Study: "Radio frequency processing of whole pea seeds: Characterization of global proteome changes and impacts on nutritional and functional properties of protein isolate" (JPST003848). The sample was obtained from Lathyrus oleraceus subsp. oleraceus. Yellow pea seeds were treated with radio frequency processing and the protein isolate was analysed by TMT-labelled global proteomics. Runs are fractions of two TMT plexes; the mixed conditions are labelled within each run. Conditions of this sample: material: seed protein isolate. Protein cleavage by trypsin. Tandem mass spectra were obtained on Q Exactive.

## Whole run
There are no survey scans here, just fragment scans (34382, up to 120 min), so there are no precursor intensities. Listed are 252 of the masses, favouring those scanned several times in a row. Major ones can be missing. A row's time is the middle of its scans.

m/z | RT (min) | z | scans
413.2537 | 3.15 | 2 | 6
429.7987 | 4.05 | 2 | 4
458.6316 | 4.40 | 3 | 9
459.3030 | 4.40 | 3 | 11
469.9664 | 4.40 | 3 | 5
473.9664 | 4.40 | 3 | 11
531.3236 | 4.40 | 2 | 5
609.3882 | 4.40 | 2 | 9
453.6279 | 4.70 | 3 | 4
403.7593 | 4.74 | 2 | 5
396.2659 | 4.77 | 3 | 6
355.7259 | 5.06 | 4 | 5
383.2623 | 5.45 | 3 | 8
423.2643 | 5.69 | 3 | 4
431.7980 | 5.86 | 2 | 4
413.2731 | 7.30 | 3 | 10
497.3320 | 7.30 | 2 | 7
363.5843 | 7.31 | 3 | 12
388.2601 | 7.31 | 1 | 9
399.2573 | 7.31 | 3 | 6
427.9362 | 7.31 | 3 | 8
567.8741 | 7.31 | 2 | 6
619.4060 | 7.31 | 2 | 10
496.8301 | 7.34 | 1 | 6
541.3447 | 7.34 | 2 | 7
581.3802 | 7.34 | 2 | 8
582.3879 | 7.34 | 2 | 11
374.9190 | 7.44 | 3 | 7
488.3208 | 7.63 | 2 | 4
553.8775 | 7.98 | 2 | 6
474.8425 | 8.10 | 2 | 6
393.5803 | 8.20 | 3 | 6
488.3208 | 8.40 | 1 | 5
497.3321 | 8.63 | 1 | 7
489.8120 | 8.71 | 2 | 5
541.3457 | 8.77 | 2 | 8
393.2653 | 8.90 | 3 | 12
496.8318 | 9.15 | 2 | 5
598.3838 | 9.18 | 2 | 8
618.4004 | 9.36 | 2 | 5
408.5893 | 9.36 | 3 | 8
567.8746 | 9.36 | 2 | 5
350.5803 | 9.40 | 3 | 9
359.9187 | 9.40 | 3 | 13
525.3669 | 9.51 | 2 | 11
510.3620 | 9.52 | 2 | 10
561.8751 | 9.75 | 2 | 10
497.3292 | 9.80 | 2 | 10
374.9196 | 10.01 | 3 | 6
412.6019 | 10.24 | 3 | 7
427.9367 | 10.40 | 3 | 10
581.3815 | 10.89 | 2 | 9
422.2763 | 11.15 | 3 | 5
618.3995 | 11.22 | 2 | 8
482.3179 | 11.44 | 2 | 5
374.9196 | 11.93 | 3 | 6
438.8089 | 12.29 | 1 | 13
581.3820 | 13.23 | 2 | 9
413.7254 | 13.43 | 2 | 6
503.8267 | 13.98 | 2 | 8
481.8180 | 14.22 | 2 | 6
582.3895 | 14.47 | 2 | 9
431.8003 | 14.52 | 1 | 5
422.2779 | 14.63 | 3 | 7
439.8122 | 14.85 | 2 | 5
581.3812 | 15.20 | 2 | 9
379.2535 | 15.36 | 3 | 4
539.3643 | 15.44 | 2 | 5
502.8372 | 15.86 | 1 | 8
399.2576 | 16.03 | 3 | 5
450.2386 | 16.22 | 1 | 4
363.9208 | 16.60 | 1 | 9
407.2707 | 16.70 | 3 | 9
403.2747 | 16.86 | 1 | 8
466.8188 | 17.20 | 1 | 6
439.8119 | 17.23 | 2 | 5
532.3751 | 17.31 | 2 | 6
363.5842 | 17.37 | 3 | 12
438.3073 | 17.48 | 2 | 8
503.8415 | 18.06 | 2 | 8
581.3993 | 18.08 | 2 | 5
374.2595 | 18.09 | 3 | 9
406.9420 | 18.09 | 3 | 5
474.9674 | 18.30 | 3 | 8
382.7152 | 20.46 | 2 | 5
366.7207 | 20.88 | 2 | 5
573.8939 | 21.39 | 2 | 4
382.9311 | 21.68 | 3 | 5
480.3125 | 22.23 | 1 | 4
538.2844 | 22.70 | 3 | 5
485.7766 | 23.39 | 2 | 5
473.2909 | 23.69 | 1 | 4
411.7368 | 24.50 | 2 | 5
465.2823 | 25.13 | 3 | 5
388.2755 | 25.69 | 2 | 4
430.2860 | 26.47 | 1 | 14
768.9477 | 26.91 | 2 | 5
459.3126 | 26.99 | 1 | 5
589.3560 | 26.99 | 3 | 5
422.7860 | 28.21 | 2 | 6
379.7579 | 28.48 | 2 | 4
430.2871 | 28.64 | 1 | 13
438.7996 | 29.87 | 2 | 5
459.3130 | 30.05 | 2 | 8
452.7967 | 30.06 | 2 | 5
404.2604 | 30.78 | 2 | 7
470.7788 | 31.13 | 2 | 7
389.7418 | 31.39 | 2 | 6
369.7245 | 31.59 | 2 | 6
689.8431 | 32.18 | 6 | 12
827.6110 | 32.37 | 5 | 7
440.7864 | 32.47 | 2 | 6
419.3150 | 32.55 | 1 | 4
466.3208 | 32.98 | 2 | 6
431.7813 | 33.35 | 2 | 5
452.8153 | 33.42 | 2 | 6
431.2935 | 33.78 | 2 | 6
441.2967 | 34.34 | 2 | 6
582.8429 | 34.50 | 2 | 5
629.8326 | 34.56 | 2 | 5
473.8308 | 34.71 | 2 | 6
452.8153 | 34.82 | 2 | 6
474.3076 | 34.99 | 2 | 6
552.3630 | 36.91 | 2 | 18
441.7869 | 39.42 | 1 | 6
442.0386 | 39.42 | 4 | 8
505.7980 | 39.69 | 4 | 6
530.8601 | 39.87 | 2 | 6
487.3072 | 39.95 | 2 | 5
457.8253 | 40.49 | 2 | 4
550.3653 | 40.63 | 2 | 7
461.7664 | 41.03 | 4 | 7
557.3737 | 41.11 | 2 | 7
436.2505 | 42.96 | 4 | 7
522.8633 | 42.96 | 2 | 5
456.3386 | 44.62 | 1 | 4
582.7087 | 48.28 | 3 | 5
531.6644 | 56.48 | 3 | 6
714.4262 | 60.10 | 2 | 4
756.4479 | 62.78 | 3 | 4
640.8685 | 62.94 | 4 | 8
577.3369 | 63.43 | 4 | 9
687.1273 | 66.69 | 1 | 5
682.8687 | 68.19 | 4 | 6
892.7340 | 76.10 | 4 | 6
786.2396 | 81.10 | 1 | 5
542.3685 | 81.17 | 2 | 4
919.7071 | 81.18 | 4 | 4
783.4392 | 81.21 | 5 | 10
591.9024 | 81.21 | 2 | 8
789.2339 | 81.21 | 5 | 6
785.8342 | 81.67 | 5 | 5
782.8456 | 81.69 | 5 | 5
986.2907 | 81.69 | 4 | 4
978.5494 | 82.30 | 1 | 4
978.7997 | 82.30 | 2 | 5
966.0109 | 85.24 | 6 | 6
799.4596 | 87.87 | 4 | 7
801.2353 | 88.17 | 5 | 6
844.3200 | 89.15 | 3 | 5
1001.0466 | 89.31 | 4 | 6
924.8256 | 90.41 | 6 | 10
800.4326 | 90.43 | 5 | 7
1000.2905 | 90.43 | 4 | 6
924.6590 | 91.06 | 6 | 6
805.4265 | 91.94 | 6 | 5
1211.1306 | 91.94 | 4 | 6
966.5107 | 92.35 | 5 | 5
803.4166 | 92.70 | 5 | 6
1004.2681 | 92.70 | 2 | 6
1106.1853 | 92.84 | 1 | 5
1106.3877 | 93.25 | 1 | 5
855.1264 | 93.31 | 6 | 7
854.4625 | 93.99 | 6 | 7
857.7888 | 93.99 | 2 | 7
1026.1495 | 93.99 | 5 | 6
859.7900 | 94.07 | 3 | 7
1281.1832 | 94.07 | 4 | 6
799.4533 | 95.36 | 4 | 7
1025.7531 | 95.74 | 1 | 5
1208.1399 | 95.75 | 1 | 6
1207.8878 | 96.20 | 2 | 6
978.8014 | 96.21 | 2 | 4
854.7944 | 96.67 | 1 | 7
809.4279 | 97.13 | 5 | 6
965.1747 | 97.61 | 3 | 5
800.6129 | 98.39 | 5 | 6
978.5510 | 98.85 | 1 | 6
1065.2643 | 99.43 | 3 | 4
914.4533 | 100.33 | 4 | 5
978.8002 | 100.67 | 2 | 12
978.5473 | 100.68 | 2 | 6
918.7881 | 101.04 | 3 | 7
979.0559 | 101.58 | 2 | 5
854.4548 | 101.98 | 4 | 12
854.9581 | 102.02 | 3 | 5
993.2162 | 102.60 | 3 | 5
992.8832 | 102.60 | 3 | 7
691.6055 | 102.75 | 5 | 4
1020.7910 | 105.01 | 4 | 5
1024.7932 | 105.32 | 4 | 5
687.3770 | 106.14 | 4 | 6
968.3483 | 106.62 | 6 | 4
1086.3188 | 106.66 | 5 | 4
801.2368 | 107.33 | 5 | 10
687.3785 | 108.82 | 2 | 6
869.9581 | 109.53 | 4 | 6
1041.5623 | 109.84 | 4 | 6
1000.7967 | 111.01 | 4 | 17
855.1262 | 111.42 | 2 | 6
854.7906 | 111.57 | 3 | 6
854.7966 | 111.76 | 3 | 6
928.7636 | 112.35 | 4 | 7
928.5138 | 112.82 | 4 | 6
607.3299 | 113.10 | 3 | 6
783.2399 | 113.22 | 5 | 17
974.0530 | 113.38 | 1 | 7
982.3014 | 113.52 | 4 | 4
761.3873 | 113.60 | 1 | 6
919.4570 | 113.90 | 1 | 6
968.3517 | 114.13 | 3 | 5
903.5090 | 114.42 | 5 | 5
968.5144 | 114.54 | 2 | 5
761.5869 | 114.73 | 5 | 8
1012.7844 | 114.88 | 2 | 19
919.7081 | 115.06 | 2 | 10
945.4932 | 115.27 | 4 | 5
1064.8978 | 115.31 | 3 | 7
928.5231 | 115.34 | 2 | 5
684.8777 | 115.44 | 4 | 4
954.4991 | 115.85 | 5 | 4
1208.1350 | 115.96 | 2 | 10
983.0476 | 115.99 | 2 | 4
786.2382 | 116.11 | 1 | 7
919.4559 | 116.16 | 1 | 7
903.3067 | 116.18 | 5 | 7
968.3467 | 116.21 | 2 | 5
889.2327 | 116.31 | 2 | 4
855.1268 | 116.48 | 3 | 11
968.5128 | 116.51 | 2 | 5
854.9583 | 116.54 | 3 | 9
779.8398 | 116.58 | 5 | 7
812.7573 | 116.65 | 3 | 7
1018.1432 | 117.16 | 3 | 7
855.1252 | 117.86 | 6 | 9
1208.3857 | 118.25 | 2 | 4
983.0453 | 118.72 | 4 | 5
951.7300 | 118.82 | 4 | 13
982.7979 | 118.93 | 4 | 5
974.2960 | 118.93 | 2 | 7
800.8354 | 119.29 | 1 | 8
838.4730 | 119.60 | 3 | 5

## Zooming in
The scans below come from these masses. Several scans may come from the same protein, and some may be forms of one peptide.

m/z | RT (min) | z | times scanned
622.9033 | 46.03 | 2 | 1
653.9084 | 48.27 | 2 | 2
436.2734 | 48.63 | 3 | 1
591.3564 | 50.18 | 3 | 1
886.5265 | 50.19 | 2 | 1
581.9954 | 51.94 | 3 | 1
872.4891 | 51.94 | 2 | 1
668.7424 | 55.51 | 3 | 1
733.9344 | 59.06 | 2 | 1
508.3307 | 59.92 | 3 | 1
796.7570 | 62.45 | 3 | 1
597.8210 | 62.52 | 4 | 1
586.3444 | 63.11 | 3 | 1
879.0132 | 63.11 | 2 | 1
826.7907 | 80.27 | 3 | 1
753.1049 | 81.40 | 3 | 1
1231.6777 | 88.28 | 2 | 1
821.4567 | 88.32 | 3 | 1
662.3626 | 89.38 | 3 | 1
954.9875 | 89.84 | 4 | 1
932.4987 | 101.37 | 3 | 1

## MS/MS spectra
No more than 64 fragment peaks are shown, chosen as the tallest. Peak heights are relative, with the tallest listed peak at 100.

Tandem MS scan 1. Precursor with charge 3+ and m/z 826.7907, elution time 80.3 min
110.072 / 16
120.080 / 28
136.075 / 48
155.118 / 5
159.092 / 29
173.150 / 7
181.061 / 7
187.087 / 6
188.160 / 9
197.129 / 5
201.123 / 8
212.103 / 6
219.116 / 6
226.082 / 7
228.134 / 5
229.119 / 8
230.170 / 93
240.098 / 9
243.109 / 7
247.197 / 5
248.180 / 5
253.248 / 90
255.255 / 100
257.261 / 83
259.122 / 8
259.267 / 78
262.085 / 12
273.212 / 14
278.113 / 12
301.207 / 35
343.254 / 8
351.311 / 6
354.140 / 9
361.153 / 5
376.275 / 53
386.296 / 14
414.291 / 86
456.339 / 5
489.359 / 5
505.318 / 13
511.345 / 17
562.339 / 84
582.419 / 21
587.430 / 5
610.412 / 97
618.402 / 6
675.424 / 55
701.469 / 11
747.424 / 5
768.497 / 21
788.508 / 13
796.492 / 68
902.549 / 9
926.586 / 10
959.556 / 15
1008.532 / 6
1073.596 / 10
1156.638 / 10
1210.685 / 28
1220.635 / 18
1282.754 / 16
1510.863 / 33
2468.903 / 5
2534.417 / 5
Candidates:
#1 [TMT6plex]-ALPVWYNM[Oxidation]VEQNLIGEK[TMT6plex]: 99%
Fragment assignments:
b4: 610.412
intact tag: 230.170
b2: 414.291
y3: 562.339
b5: 796.492
y4: 675.424
y1: 376.275
Imm-Y: 136.075
b1: 301.207
Imm-W: 159.092
a5: 768.497
a4: 582.419
b8: 1220.635
b3: 511.345
b6: 959.556
a2: 386.296
a1: 273.212
y5: 788.508
y2: 505.318
int(NM[Oxidation]): 262.085
int(YN): 278.113
b8-CH4SO: 1156.638
b7: 1073.596
y6: 902.549
int(VE): 229.119
int(VE-CO): 201.123
int(QN): 243.109
int(NL): 228.134
int(NM[Oxidation]V): 361.153
int(PV): 197.129

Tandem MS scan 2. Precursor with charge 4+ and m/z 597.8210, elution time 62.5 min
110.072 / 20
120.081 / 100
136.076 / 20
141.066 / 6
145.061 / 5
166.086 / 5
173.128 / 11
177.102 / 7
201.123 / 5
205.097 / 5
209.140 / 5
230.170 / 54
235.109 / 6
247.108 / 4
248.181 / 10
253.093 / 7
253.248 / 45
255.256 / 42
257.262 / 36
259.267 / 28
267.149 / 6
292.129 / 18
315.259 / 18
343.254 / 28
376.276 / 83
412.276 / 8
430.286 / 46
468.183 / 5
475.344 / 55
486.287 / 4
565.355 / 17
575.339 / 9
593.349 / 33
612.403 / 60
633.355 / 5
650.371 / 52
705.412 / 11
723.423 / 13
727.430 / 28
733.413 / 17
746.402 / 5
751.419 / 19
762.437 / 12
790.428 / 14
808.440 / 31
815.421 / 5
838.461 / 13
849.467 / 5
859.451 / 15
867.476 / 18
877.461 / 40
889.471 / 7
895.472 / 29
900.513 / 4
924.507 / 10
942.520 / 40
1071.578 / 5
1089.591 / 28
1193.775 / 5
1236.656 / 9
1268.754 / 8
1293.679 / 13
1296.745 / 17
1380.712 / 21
Candidates:
#1 [TMT6plex]-ISYGTGSISGFFSQDHVK[TMT6plex]: 99%
Fragment assignments:
Imm-F: 120.081
y1: 376.276
y3: 612.403
y2: 475.344
intact tag: 230.170
b4: 650.371
b2: 430.286
y6: 942.520
b7-H2O: 877.461
b3: 593.349
b6: 808.440
b7: 895.472
y4: 727.430
b1: 343.254
y7: 1089.591
y10: 1380.712
Imm-H: 110.072
Imm-Y: 136.076
b5: 751.419
int(SGF): 292.129
a1: 315.259
a7: 867.476
b5-H2O: 733.413
a3: 565.355
b6-H2O: 790.428
a5: 723.423
y5-NH3: 838.461
y9: 1293.679
int(SI-CO): 173.128
y6-H2O: 924.507
y8: 1236.656
b3-H2O: 575.339
b2-H2O: 412.276
int(DH): 253.093
int(GF-CO): 177.102
int(FS): 235.109
int(SQDH): 468.183
y7-H2O: 1071.578
int(GF): 205.097
int(SI): 201.123
int(GS): 145.061

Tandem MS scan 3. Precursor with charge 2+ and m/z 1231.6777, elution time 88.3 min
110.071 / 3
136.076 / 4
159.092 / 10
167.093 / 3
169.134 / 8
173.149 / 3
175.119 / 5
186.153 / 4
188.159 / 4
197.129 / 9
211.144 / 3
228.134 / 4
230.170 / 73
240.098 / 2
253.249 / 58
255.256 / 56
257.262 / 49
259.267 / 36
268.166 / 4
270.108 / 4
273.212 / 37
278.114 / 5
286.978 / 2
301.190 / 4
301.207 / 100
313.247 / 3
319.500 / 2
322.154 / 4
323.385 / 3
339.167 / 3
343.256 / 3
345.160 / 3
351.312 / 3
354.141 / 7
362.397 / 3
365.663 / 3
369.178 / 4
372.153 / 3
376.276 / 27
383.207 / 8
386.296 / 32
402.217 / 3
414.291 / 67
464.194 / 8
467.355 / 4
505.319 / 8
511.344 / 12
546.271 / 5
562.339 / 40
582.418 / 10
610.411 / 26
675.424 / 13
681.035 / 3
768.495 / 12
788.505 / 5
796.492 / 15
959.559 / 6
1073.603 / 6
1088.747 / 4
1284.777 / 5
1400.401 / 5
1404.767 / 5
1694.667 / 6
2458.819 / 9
Compared with scan 1, this peptide measures about 16.01 Da lighter. Recurring here: that scan's b5, b6, b7, y1, y2, y3, y4 and y5.
Candidates:
#1 [TMT6plex]-ALPVWYNMVEQNLIGEK[TMT6plex]: 99%
Fragment assignments:
b1: 301.207
intact tag: 230.170
b2: 414.291
y3: 562.339
a1: 273.212
a2: 386.296
y1: 376.276
b4: 610.411
b5: 796.492
y4: 675.424
a5: 768.495
b3: 511.344
a4: 582.418
Imm-W: 159.092
int(PV): 197.129
int(PVW): 383.207
int(WYN): 464.194
y2: 505.319
int(PV-CO): 169.134
int(EQN-H2O): 354.141
b7: 1073.603
b6: 959.559
int(YN): 278.114
int(PVWY): 546.271
y5: 788.505
int(NL): 228.134
Imm-Y: 136.076
int(NMV): 345.160
int(LP): 211.144
int(EQN): 372.153

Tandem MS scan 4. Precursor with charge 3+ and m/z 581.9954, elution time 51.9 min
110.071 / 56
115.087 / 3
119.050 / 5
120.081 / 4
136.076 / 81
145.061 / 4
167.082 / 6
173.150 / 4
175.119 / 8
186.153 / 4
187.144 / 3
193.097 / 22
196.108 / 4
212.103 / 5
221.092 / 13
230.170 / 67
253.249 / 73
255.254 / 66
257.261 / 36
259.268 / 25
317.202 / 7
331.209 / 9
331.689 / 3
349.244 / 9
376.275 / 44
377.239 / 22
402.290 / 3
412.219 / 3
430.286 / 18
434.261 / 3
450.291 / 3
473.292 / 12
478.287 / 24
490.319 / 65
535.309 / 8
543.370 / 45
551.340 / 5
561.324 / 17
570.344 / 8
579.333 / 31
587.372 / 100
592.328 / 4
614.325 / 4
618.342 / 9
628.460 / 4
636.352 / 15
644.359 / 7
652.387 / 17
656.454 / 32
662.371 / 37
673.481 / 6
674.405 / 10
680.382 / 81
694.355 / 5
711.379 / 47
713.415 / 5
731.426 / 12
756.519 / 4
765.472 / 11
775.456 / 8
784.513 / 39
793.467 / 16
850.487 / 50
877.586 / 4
Candidates:
#1 [TMT6plex]-FTTTIGYGSPNK[TMT6plex]: 99%
Fragment assignments:
y3: 587.372
b4: 680.382
Imm-Y: 136.076
intact tag: 230.170
y2: 490.319
b6: 850.487
y1: 376.275
b4-H2O: 662.371
b3: 579.333
b2: 478.287
int(GY-CO): 193.097
b1: 377.239
b3-H2O: 561.324
a4: 652.387
b5: 793.467
int(GY): 221.092
y5: 731.426
y2-NH3: 473.292
a5: 765.472
y4: 674.405
a1: 349.244
b5-H2O: 775.456
y3-NH3: 570.344
a3: 551.340
int(PN): 212.103
y5-H2O: 713.415
int(GS): 145.061
Imm-F: 120.081
a2: 450.291
Likely interfering peptide: [TMT6plex]-SILIQHIPGPEGVR, charge 3, m/z 582.35; its peaks: y1 175.119, y3 331.209, b2 430.286, b3 543.370, y6 614.325, b4 656.454, y7 711.379, b5 784.513

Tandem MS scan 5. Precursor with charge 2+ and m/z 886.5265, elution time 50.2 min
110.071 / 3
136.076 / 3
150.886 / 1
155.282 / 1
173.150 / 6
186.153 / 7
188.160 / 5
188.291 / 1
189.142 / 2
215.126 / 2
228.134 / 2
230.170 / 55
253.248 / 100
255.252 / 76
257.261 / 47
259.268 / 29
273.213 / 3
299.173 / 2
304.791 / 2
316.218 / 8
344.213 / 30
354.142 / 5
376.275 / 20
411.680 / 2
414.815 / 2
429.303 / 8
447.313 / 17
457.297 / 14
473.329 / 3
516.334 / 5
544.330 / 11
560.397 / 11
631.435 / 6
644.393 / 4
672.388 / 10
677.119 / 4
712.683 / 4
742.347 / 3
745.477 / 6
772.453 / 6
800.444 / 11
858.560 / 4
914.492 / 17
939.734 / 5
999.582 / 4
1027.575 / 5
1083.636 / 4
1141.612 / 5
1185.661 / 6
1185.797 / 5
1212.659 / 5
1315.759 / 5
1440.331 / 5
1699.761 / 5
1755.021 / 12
Candidates:
#1 [TMT6plex]-NLSQQNLNALAK[TMT6plex]: 99%
Fragment assignments:
intact tag: 230.170
b1: 344.213
y1: 376.275
b6: 914.492
y2: 447.313
b2: 457.297
b3: 544.330
y3: 560.397
b5: 800.444
b4: 672.388
a2: 429.303
a1: 316.218
y4: 631.435
y5: 745.477
a5: 772.453
y10: 1315.759
a3: 516.334
b8: 1141.612
b9: 1212.659
b7: 1027.575
y8-NH3: 1083.636
y6: 858.560
a7: 999.582
a4: 644.393
int(LNA): 299.173

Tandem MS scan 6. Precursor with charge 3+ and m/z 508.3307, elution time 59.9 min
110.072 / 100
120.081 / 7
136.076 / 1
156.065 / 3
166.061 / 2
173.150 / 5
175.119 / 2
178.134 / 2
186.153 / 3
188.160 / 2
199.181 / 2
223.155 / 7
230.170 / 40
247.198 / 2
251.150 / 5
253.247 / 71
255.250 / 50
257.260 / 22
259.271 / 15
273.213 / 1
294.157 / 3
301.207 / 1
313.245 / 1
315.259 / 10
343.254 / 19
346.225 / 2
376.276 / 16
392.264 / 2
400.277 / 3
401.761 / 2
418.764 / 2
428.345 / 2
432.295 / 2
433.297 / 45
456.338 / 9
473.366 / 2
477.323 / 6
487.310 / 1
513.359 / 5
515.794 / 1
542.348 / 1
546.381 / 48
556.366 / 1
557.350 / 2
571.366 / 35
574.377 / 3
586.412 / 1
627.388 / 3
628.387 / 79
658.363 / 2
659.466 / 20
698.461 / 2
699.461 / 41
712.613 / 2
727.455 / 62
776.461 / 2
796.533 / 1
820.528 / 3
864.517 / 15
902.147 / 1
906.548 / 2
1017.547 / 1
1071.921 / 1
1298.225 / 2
Candidates:
#1 [TMT6plex]-LIDGVHLIGK[TMT6plex]: 99%
Fragment assignments:
Imm-H: 110.072
b4: 628.387
b5: 727.455
y3: 546.381
y2: 433.297
a5: 699.461
intact tag: 230.170
b3: 571.366
y4: 659.466
b1: 343.254
y1: 376.276
b6: 864.517
a1: 315.259
b2: 456.338
int(HL-CO): 223.155
int(HL): 251.150
int(GVH): 294.157
a2: 428.345

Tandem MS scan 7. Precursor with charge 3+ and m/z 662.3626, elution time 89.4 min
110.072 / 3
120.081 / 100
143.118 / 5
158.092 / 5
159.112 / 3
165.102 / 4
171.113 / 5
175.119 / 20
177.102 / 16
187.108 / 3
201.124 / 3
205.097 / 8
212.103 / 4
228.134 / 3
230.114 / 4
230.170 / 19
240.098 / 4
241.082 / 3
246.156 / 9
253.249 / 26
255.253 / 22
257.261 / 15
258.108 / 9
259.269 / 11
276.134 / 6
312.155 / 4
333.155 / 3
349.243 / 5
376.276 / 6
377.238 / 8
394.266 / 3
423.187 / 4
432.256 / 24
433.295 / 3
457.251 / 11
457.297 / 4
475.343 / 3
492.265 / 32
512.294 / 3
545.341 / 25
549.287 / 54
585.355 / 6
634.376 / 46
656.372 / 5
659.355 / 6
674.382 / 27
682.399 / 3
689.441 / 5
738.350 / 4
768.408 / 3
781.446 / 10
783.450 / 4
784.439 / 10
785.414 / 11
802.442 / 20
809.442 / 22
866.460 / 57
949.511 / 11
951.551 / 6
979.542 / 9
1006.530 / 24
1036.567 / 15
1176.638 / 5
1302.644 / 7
Candidates:
#1 [TMT6plex]-FDGIFGLGFQEISVAR: 99%
Fragment assignments:
Imm-F: 120.081
b6: 866.460
b3: 549.287
b2: 492.265
y6: 674.382
y5: 545.341
y9: 1006.530
y4: 432.256
b5: 809.442
y1: 175.119
y7: 802.442
intact tag: 230.170
int(FG-CO): 177.102
b8: 1036.567
y8: 949.511
y7-NH3: 785.414
a5: 781.446
b7: 979.542
y2: 246.156
int(QE): 258.108
int(FG): 205.097
b1: 377.238
a7: 951.551
int(FQ): 276.134
int(GI-CO): 143.118
int(GI): 171.113
y1-NH3: 158.092
y11: 1176.638
y6-H2O: 656.372
a1: 349.243
int(QE-H2O): 240.098
int(QE-CO): 230.114
int(IS): 201.124
int(SV-CO): 159.112
int(SV): 187.108
int(GFQ): 333.155
int(GLG): 228.134

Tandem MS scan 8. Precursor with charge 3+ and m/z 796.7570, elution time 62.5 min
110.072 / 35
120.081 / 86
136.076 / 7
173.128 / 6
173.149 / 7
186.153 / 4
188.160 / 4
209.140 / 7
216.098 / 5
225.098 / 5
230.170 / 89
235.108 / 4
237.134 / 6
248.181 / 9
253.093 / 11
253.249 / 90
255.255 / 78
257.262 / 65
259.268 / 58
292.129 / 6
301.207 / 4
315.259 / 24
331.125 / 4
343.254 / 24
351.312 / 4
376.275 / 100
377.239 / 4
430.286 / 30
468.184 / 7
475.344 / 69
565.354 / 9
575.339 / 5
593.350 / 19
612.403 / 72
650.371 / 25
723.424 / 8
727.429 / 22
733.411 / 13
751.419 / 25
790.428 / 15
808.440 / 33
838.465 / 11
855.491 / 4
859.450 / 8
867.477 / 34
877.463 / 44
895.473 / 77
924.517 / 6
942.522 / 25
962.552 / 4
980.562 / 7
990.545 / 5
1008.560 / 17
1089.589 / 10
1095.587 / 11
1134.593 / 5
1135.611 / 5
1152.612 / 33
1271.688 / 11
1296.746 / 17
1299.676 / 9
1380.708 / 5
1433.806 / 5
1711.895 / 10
The same neutral mass as scan 2, in a different charge state and at about the same time. Recurring here: that scan's b7, y1, y2, y3, y4, y6, y7 and y10.
Candidates:
#1 [TMT6plex]-ISYGTGSISGFFSQDHVK[TMT6plex]: 99%
Fragment assignments:
y1: 376.275
intact tag: 230.170
Imm-F: 120.081
b7: 895.473
y3: 612.403
y2: 475.344
b7-H2O: 877.463
Imm-H: 110.072
a7: 867.477
b6: 808.440
b10: 1152.612
b2: 430.286
b4: 650.371
b5: 751.419
y6: 942.522
b1: 343.254
a1: 315.259
y4: 727.429
b3: 593.350
b8: 1008.560
b6-H2O: 790.428
b5-H2O: 733.411
a11: 1271.688
b9: 1095.587
int(DH): 253.093
y5-NH3: 838.465
y7: 1089.589
b11: 1299.676
a3: 565.354
a5: 723.424
a8: 980.562
int(HV-CO): 209.140
Imm-Y: 136.076
int(SQDH): 468.184
y6-H2O: 924.517
int(SGF): 292.129
int(HV): 237.134
int(SQ): 216.098
b8-H2O: 990.545
b3-H2O: 575.339
b10-H2O: 1134.593
int(DH-CO): 225.098
y10: 1380.708
int(FS): 235.108
y5: 855.491
int(SQD): 331.125

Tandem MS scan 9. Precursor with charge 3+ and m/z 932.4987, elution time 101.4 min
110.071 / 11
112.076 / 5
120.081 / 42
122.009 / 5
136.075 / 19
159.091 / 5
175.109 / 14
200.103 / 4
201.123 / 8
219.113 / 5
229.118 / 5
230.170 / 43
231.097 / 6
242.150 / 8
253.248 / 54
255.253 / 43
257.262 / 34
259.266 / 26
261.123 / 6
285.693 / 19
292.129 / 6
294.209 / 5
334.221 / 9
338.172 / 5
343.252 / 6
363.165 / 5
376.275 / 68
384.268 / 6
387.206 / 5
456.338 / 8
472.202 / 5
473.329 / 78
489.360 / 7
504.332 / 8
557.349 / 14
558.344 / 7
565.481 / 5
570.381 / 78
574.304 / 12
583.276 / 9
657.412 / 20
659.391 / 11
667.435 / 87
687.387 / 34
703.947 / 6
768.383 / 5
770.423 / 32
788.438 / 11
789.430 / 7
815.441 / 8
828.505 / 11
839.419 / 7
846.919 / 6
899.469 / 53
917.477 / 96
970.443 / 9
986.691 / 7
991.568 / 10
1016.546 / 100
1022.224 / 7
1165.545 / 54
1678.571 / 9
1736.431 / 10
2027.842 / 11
Candidates:
#1 [+229.1629]-TGEGITEVC[+45.9877]LSGFIAFDIPPPK[+229.1629]: 90%
Fragment assignments:
b8: 1016.546
b7: 917.477
y4: 667.435
y2: 473.329
y3: 570.381
y1: 376.275
b9: 1165.545
b7-H2O: 899.469
intact tag: 230.170
Imm-F: 120.081
b5: 687.387
b6-H2O: 770.423
y3(2+): 285.693
b4: 574.304
b6: 788.438
a5: 659.391
y4(2+): 334.221
int(LS): 201.123
int(SGF): 292.129
int(TE): 231.097
int(EV): 229.118
int(AF): 219.113

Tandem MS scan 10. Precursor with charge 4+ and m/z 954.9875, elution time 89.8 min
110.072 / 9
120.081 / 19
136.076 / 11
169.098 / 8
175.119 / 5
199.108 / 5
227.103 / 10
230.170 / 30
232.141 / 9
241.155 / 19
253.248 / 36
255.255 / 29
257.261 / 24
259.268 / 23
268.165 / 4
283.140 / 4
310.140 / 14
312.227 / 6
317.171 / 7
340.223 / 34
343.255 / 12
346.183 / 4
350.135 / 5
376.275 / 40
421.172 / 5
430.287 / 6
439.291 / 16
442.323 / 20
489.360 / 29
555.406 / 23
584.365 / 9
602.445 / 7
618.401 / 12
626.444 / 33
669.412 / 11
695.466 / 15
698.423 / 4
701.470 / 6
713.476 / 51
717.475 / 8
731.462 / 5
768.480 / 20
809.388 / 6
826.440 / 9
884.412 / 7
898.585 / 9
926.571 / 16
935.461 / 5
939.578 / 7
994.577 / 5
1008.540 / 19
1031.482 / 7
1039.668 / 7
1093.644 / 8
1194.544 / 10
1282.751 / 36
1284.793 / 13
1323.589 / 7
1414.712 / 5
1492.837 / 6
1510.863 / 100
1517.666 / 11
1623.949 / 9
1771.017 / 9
Candidates:
#1 [TMT6plex]-LVLASPETASDADYAAILGVIGHEYFHNWTGNR: 90%
Fragment assignments:
b5: 713.476
b4: 626.444
intact tag: 230.170
b3: 555.406
b2: 442.323
Imm-F: 120.081
b5-H2O: 695.466
b1: 343.255
y12: 1517.666
Imm-Y: 136.076
y9: 1194.544
Imm-H: 110.072
b9-H2O: 1093.644
y7: 884.412
y10: 1323.589
b7: 939.578
y8: 1031.482
y1: 175.119
int(ADYA): 421.172
int(ADY): 350.135
y3: 346.183

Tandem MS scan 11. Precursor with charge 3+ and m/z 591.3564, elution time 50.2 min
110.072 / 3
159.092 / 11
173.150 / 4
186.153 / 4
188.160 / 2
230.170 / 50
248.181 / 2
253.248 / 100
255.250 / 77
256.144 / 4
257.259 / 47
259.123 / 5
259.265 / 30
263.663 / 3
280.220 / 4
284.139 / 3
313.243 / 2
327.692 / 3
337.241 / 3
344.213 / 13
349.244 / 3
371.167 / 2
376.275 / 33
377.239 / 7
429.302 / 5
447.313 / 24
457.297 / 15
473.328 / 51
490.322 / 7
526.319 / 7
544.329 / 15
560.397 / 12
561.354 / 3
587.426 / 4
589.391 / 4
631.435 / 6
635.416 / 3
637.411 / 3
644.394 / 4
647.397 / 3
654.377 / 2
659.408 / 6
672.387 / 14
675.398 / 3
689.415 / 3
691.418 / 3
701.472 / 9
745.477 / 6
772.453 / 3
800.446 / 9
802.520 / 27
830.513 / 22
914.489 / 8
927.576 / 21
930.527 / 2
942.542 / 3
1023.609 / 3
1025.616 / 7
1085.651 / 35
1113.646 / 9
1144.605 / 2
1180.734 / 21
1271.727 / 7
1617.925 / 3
Same neutral mass as scan 5, in a different charge state and at about the same time. Recurring here: scan 5's b4, b5, b6, y1, y2, y3, y4 and y5.
Candidates:
#1 [TMT6plex]-NLSQQNLNALAK[TMT6plex]: 99%
Fragment assignments:
intact tag: 230.170
y1: 376.275
y2: 447.313
b3: 544.329
b2: 457.297
b4: 672.387
b1: 344.213
y3: 560.397
b5: 800.446
b6: 914.489
b3-H2O: 526.319
y4: 631.435
y5: 745.477
a2: 429.302
a4: 644.394
a5: 772.453
int(QQN): 371.167
b4-H2O: 654.377

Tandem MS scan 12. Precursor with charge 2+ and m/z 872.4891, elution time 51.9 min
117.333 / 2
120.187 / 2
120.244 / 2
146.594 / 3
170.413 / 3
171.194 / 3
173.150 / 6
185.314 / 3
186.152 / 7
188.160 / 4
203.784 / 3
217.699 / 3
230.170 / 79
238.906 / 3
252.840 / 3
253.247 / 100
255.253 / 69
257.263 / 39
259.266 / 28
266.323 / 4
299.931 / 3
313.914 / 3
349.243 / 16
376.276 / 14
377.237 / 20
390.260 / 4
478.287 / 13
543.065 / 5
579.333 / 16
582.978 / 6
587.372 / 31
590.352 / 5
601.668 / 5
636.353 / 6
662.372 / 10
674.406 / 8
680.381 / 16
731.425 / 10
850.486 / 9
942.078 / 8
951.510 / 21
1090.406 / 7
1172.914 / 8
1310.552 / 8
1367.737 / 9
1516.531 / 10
Same neutral mass as scan 4, at another charge and at about the same time. The peaks in common include scan 4's b2, b3, b4, b6, y1, y3, y4 and y5.
Candidates:
#1 [TMT6plex]-FTTTIGYGSPNK[TMT6plex]: 99%
Fragment assignments:
intact tag: 230.170
y3: 587.372
y7: 951.510
b1: 377.237
a1: 349.243
b4: 680.381
b3: 579.333
y1: 376.276
b2: 478.287
y5: 731.425
b4-H2O: 662.372
b6: 850.486
y11: 1367.737
y4: 674.406

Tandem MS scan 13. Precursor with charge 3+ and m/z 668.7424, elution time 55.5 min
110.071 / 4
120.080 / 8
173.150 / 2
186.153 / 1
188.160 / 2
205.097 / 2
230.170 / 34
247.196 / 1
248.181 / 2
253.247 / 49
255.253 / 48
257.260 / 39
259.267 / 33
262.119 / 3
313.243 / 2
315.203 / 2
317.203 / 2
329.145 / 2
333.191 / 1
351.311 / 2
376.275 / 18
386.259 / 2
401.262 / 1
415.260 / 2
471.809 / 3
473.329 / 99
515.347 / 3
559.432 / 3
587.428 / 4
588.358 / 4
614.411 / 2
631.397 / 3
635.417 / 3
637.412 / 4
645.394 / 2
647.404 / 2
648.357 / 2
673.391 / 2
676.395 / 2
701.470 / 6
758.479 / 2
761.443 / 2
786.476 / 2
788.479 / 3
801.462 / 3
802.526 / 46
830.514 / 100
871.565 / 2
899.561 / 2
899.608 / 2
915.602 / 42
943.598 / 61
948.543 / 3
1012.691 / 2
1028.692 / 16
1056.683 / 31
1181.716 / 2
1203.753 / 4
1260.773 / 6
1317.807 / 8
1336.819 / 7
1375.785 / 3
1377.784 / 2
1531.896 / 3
Candidates:
#1 [TMT6plex]-K[TMT6plex]GGELIFGGVDPK[TMT6plex]: 99%
Fragment assignments:
b4: 830.514
y2: 473.329
b5: 943.598
a5: 915.602
intact tag: 230.170
b6: 1056.683
y1: 376.275
a6: 1028.692
Imm-F: 120.080
b9: 1317.807
b8: 1260.773
b3: 701.470
b1: 587.428
b7: 1203.753
y3: 588.358
b11: 1531.896
int(FGG): 262.119
a1: 559.432
y6: 801.462
y7: 948.543
int(FG): 205.097
int(GGVD): 329.145

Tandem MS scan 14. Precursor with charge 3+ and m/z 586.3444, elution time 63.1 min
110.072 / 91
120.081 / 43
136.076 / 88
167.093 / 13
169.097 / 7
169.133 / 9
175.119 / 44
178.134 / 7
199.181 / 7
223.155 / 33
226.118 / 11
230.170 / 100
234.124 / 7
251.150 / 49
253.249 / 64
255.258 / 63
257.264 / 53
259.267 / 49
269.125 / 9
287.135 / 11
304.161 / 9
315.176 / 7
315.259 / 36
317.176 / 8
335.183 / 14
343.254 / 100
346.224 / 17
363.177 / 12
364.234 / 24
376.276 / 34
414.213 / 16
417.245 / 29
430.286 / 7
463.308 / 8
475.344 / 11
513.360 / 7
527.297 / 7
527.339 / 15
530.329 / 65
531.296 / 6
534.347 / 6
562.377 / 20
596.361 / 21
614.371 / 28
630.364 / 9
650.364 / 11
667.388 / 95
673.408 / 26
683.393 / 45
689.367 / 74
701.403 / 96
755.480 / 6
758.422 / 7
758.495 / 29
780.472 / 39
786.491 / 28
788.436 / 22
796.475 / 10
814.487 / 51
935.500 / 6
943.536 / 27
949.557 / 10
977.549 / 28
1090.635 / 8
Candidates:
#1 [TMT6plex]-LPSSSLYLHLIER: 99%
Fragment assignments:
intact tag: 230.170
b1: 343.254
b5: 701.403
y5: 667.388
Imm-H: 110.072
Imm-Y: 136.076
y4: 530.329
b6: 814.487
int(LH): 251.150
b5-H2O: 683.393
y1: 175.119
y6: 780.472
a1: 315.259
int(LH-CO): 223.155
y3: 417.245
b4: 614.371
a6: 786.491
b7: 977.549
y7: 943.536
a5: 673.408
int(LHL): 364.234
b4-H2O: 596.361
int(YLH): 414.213
b3: 527.339
y2-NH3: 287.135
y5-NH3: 650.364
b6-H2O: 796.475
a7: 949.557
y2: 304.161
b8: 1090.635
int(LYLH): 527.297

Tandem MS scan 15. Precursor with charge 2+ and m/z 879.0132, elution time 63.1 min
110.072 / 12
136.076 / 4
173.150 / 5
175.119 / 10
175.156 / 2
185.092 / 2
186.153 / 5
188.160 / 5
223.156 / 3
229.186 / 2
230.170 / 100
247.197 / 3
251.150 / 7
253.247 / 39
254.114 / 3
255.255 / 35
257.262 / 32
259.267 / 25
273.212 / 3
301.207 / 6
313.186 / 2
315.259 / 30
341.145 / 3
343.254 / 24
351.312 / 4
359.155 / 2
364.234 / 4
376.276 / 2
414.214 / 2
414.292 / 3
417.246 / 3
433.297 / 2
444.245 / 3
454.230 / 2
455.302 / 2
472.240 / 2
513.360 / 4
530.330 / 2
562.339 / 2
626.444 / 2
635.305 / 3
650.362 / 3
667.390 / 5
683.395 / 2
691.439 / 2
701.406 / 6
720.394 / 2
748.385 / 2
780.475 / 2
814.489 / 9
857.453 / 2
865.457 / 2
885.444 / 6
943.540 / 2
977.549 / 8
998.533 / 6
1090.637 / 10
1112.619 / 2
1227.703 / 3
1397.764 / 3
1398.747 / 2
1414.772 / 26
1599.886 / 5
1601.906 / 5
Same neutral mass as scan 14, in a different charge state and at about the same time. Recurring here: that scan's b7, b8, y1, y3, y4, y5, y6 and y7.
Candidates:
#1 [TMT6plex]-LPSSSLYLHLIER: 99%
Fragment assignments:
intact tag: 230.170
a1: 315.259
y12: 1414.772
b1: 343.254
Imm-H: 110.072
y1: 175.119
b8: 1090.637
b6: 814.489
b7: 977.549
b5: 701.406
y5: 667.390
Imm-Y: 136.076
int(LHL): 364.234
int(PSSSLY): 635.305
y5-NH3: 650.362
b9: 1227.703
y3: 417.246
y4: 530.330
y7: 943.540
int(YLH): 414.214
y6: 780.475
int(PSSS): 359.155
int(PSSSL): 472.240
b5-H2O: 683.395

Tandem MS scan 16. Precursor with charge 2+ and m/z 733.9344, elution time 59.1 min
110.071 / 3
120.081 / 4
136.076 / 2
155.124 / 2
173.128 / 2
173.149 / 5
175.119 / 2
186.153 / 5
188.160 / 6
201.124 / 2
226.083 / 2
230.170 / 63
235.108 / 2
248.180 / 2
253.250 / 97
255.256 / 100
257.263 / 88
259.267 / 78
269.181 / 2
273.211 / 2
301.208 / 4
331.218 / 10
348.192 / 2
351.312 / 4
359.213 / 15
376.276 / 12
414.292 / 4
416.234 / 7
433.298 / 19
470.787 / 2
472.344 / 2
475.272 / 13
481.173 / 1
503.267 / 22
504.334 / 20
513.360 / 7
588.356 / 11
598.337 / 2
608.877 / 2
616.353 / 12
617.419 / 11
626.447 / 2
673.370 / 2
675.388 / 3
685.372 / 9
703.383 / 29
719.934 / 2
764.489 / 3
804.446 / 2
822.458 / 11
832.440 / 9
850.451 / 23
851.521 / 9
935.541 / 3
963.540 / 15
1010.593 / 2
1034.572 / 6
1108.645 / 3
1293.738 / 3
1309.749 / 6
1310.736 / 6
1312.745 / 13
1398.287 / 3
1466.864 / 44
Candidates:
#1 [TMT6plex]-EGSLSFLAGK[TMT6plex]: 99%
Fragment assignments:
intact tag: 230.170
prec: 1466.864
b5: 703.383
b6: 850.451
b3: 503.267
y3: 504.334
y2: 433.298
b7: 963.540
b1: 359.213
a3: 475.272
y1: 376.276
b4: 616.353
y4: 617.419
a6: 822.458
a4: 588.356
a1: 331.218
y6: 851.521
b6-H2O: 832.440
b5-H2O: 685.372
b2: 416.234
b8: 1034.572
Imm-F: 120.081
a5: 675.388
a7: 935.541
y5: 764.489
b4-H2O: 598.337
int(LSF): 348.192

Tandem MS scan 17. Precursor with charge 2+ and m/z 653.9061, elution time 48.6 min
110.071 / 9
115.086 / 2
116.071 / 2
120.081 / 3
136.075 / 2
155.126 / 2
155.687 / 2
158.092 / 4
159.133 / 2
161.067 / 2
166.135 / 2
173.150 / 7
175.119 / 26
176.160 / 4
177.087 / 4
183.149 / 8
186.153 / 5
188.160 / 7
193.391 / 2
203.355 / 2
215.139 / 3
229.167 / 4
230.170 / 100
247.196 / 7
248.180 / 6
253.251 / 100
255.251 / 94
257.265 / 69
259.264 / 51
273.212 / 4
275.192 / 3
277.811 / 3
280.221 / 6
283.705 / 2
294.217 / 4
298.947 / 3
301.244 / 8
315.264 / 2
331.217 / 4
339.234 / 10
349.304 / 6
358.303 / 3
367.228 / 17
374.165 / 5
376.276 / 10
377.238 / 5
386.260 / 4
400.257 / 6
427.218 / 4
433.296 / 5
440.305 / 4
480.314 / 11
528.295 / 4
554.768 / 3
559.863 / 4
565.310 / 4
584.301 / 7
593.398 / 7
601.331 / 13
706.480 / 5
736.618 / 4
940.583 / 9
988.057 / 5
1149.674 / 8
Candidates:
#1 [TMT6plex]-HLLLPITDR: 95%
Fragment assignments:
intact tag: 230.170
y1: 175.119
b1: 367.228
y5: 601.331
b2: 480.314
a1: 339.234
y8: 940.583
Imm-H: 110.071
b3: 593.398
y5-NH3: 584.301
b4: 706.480
y3-NH3: 374.165
y1-NH3: 158.092

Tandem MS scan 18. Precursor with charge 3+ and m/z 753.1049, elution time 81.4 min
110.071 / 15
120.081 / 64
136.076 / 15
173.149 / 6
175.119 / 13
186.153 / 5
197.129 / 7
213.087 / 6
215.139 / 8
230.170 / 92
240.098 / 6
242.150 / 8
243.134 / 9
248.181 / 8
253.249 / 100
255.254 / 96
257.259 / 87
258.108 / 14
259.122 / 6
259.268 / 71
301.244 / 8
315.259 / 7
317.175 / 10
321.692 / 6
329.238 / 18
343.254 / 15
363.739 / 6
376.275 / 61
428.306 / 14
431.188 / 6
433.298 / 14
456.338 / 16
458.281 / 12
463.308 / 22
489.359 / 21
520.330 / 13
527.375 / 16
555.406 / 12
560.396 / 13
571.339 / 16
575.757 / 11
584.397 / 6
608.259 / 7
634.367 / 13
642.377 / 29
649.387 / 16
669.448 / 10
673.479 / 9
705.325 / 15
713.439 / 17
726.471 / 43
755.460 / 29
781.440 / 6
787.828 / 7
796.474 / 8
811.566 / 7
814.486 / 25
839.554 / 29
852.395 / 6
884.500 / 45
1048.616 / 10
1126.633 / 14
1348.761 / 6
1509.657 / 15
Candidates:
#1 [TMT6plex]-LLVNGLVNLEGEQWSK[TMT6plex]: 99%
Fragment assignments:
intact tag: 230.170
y1: 376.275
b5: 726.471
b6: 839.554
y2: 463.308
b2: 456.338
y3: 649.387
b1: 343.254
b3: 555.406
b4: 669.448
a1: 315.259
Likely interfering peptide: [TMT6plex]-NVQALEIELQSQLALK[TMT6plex], charge 3, m/z 752.45; its peaks: y2 489.359, y3 560.396, b3 571.339, b4 642.377, y4 673.479, b5 755.460, b6 884.500, b8 1126.633

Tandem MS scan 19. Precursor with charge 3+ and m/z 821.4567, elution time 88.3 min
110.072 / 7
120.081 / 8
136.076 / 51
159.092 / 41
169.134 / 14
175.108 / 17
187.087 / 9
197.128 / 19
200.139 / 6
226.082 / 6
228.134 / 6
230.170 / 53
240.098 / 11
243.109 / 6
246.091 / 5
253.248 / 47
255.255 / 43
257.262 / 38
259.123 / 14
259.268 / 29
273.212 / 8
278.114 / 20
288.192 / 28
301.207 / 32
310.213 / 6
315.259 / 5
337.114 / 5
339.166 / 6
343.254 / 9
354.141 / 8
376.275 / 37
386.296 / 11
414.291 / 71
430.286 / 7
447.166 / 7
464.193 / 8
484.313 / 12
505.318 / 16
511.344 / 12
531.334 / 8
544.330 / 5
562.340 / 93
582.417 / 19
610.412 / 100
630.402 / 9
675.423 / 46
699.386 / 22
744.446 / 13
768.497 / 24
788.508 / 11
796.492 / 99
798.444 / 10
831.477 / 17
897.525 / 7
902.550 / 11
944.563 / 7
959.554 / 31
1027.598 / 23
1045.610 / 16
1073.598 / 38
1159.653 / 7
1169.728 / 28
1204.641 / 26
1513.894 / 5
The same neutral mass as scan 3, at another charge and at about the same time. The peaks in common include that scan's b5, b6, b7, y1, y2, y3, y4 and y5.
Candidates:
#1 [TMT6plex]-ALPVWYNMVEQNLIGEK[TMT6plex]: 99%
Fragment assignments:
b4: 610.412
b5: 796.492
y3: 562.340
b2: 414.291
intact tag: 230.170
Imm-Y: 136.076
y4: 675.423
Imm-W: 159.092
b7: 1073.598
y1: 376.275
b1: 301.207
b6: 959.554
b8: 1204.641
a5: 768.497
int(YN): 278.114
a4: 582.417
int(PV): 197.128
a7: 1045.610
y2: 505.318
int(PV-CO): 169.134
b3: 511.344
y5: 788.508
y6: 902.550
a2: 386.296
a1: 273.212
int(WYN): 464.193
y8: 1159.653
int(QN): 243.109
int(NL): 228.134
int(LPV): 310.213
int(NL-CO): 200.139
int(NM): 246.091
y3-H2O: 544.330

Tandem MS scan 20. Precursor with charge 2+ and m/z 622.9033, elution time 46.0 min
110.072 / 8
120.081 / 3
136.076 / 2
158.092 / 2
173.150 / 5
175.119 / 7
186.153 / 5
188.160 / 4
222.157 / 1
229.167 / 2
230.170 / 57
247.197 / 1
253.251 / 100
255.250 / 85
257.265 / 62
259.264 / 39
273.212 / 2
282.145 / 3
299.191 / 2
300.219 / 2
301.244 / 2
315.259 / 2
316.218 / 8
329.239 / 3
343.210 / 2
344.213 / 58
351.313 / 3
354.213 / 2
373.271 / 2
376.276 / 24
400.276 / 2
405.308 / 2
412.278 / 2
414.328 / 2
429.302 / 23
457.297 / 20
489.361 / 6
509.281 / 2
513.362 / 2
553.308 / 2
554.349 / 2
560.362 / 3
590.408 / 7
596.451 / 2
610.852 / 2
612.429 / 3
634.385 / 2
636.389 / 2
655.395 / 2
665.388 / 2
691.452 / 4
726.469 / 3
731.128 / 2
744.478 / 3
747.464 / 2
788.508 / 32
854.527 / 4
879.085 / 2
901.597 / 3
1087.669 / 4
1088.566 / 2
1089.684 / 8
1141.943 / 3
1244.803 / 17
Candidates:
#1 [TMT6plex]-NIPTTLK[TMT6plex]: 99%
Fragment assignments:
b1: 344.213
intact tag: 230.170
y5: 788.508
y1: 376.276
a2: 429.302
b2: 457.297
prec: 1244.803
a1: 316.218
y3: 590.408
y2: 489.361
y4: 691.452
y6: 901.597
b3: 554.349
b4: 655.395

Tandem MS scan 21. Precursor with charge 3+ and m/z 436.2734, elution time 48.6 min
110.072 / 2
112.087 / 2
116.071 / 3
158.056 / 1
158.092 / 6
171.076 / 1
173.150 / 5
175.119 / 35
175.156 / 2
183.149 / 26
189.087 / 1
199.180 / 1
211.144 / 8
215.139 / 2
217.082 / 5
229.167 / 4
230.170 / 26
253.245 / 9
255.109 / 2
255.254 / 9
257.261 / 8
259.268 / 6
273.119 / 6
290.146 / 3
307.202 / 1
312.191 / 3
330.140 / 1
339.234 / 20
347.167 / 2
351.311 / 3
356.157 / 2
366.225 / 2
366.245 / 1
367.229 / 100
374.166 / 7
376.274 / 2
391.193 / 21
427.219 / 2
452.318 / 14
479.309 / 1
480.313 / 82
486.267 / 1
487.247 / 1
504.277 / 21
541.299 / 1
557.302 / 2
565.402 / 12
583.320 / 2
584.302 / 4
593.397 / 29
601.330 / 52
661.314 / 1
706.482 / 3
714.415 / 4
Same neutral mass as scan 17, in a different charge state and at about the same time. Shared peaks include that scan's b1, b2, b3, b4, y1 and y5.
Candidates:
#1 [TMT6plex]-HLLLPITDR: 99%
Fragment assignments:
b1: 367.229
b2: 480.313
y5: 601.330
y1: 175.119
b3: 593.397
int(LP-CO): 183.149
intact tag: 230.170
y3: 391.193
y4: 504.277
a1: 339.234
a2: 452.318
a3: 565.402
int(LP): 211.144
y3-NH3: 374.166
y1-NH3: 158.092
y2-NH3: 273.119
int(TD): 217.082
y6: 714.415
y5-NH3: 584.302
int(PIT): 312.191
y2: 290.146
b4: 706.482
int(PITD): 427.219
Imm-H: 110.072
Imm-R-NH3: 112.087
y5-H2O: 583.320
int(IT): 215.139
y4-NH3: 487.247
y4-H2O: 486.267
int(TD-CO): 189.087

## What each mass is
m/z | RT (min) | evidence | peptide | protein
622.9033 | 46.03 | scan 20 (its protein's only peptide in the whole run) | [TMT6plex]-NIPTTLK[TMT6plex] | Bifunctional aspartokinase/homoserine dehydrogenase 1 (A0A9D4ZWH6) (rests on one peptide)
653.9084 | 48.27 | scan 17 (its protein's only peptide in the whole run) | [TMT6plex]-HLLLPITDR | Universal stress protein (A0A9D4XHF0) (rests on one peptide)
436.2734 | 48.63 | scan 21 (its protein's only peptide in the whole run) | [TMT6plex]-HLLLPITDR | Universal stress protein (A0A9D4XHF0) (rests on one peptide)
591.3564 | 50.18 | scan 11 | [TMT6plex]-NLSQQNLNALAK[TMT6plex] | transketolase (A0A9D4VXU0)
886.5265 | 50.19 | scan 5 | [TMT6plex]-NLSQQNLNALAK[TMT6plex] | transketolase (A0A9D4VXU0)
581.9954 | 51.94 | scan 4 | [TMT6plex]-FTTTIGYGSPNK[TMT6plex] | transketolase (A0A9D4VXU0)
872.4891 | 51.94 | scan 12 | [TMT6plex]-FTTTIGYGSPNK[TMT6plex] | transketolase (A0A9D4VXU0)
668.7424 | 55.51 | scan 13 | [TMT6plex]-K[TMT6plex]GGELIFGGVDPK[TMT6plex] | Aspartic proteinase (A0A9D4XQI1)
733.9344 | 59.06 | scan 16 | [TMT6plex]-EGSLSFLAGK[TMT6plex] | Aspartic proteinase (A0A9D4XQI1)
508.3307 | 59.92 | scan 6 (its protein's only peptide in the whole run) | [TMT6plex]-LIDGVHLIGK[TMT6plex] | Enhancer of mRNA-decapping protein 4 WD40 repeat region domain-containing protein (A0A9D5BND3) (rests on one peptide)
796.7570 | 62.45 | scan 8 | [TMT6plex]-ISYGTGSISGFFSQDHVK[TMT6plex] | Aspartic proteinase (A0A9D4XQI1)
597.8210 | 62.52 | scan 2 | [TMT6plex]-ISYGTGSISGFFSQDHVK[TMT6plex] | Aspartic proteinase (A0A9D4XQI1)
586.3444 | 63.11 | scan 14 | [TMT6plex]-LPSSSLYLHLIER | VOC domain-containing protein (A0A9D4XQY0)
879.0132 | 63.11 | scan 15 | [TMT6plex]-LPSSSLYLHLIER | VOC domain-containing protein (A0A9D4XQY0)
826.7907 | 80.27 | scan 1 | [TMT6plex]-ALPVWYNM[Oxidation]VEQNLIGEK[TMT6plex] | Aspartic proteinase (A0A9D4XQI1)
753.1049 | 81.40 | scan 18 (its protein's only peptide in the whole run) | [TMT6plex]-LLVNGLVNLEGEQWSK[TMT6plex] | Uncharacterized protein (A0A9D5BB22) (rests on one peptide)
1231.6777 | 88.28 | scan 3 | [TMT6plex]-ALPVWYNMVEQNLIGEK[TMT6plex] | Aspartic proteinase (A0A9D4XQI1)
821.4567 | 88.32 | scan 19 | [TMT6plex]-ALPVWYNMVEQNLIGEK[TMT6plex] | Aspartic proteinase (A0A9D4XQI1)
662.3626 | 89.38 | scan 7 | [TMT6plex]-FDGIFGLGFQEISVAR | Aspartic proteinase (A0A9D4XQI1)
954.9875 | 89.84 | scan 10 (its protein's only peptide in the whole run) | [TMT6plex]-LVLASPETASDADYAAILGVIGHEYFHNWTGNR | Puromycin-sensitive aminopeptidase (A0A9D4ZV57) (rests on one peptide)
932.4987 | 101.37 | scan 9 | [+229.1629]-TGEGITEVC[+45.9877]LSGFIAFDIPPPK[+229.1629] | Aspartic proteinase (A0A9D4XQI1)

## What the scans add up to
- Scans 1, 2, 3, 7, 8, 9, 13, 16 and 19: 6 peptides of Aspartic proteinase (KIW84_030721, A0A9D4XQI1). These scans cover residues 146-163, 180-222, 236-248 and 457-478 of its 509 residues.
- Scans 4, 5, 11 and 12: 2 peptides of transketolase (KIW84_076434, A0A9D4VXU0). These scans cover residues 319-330 and 432-443 of its 738 residues.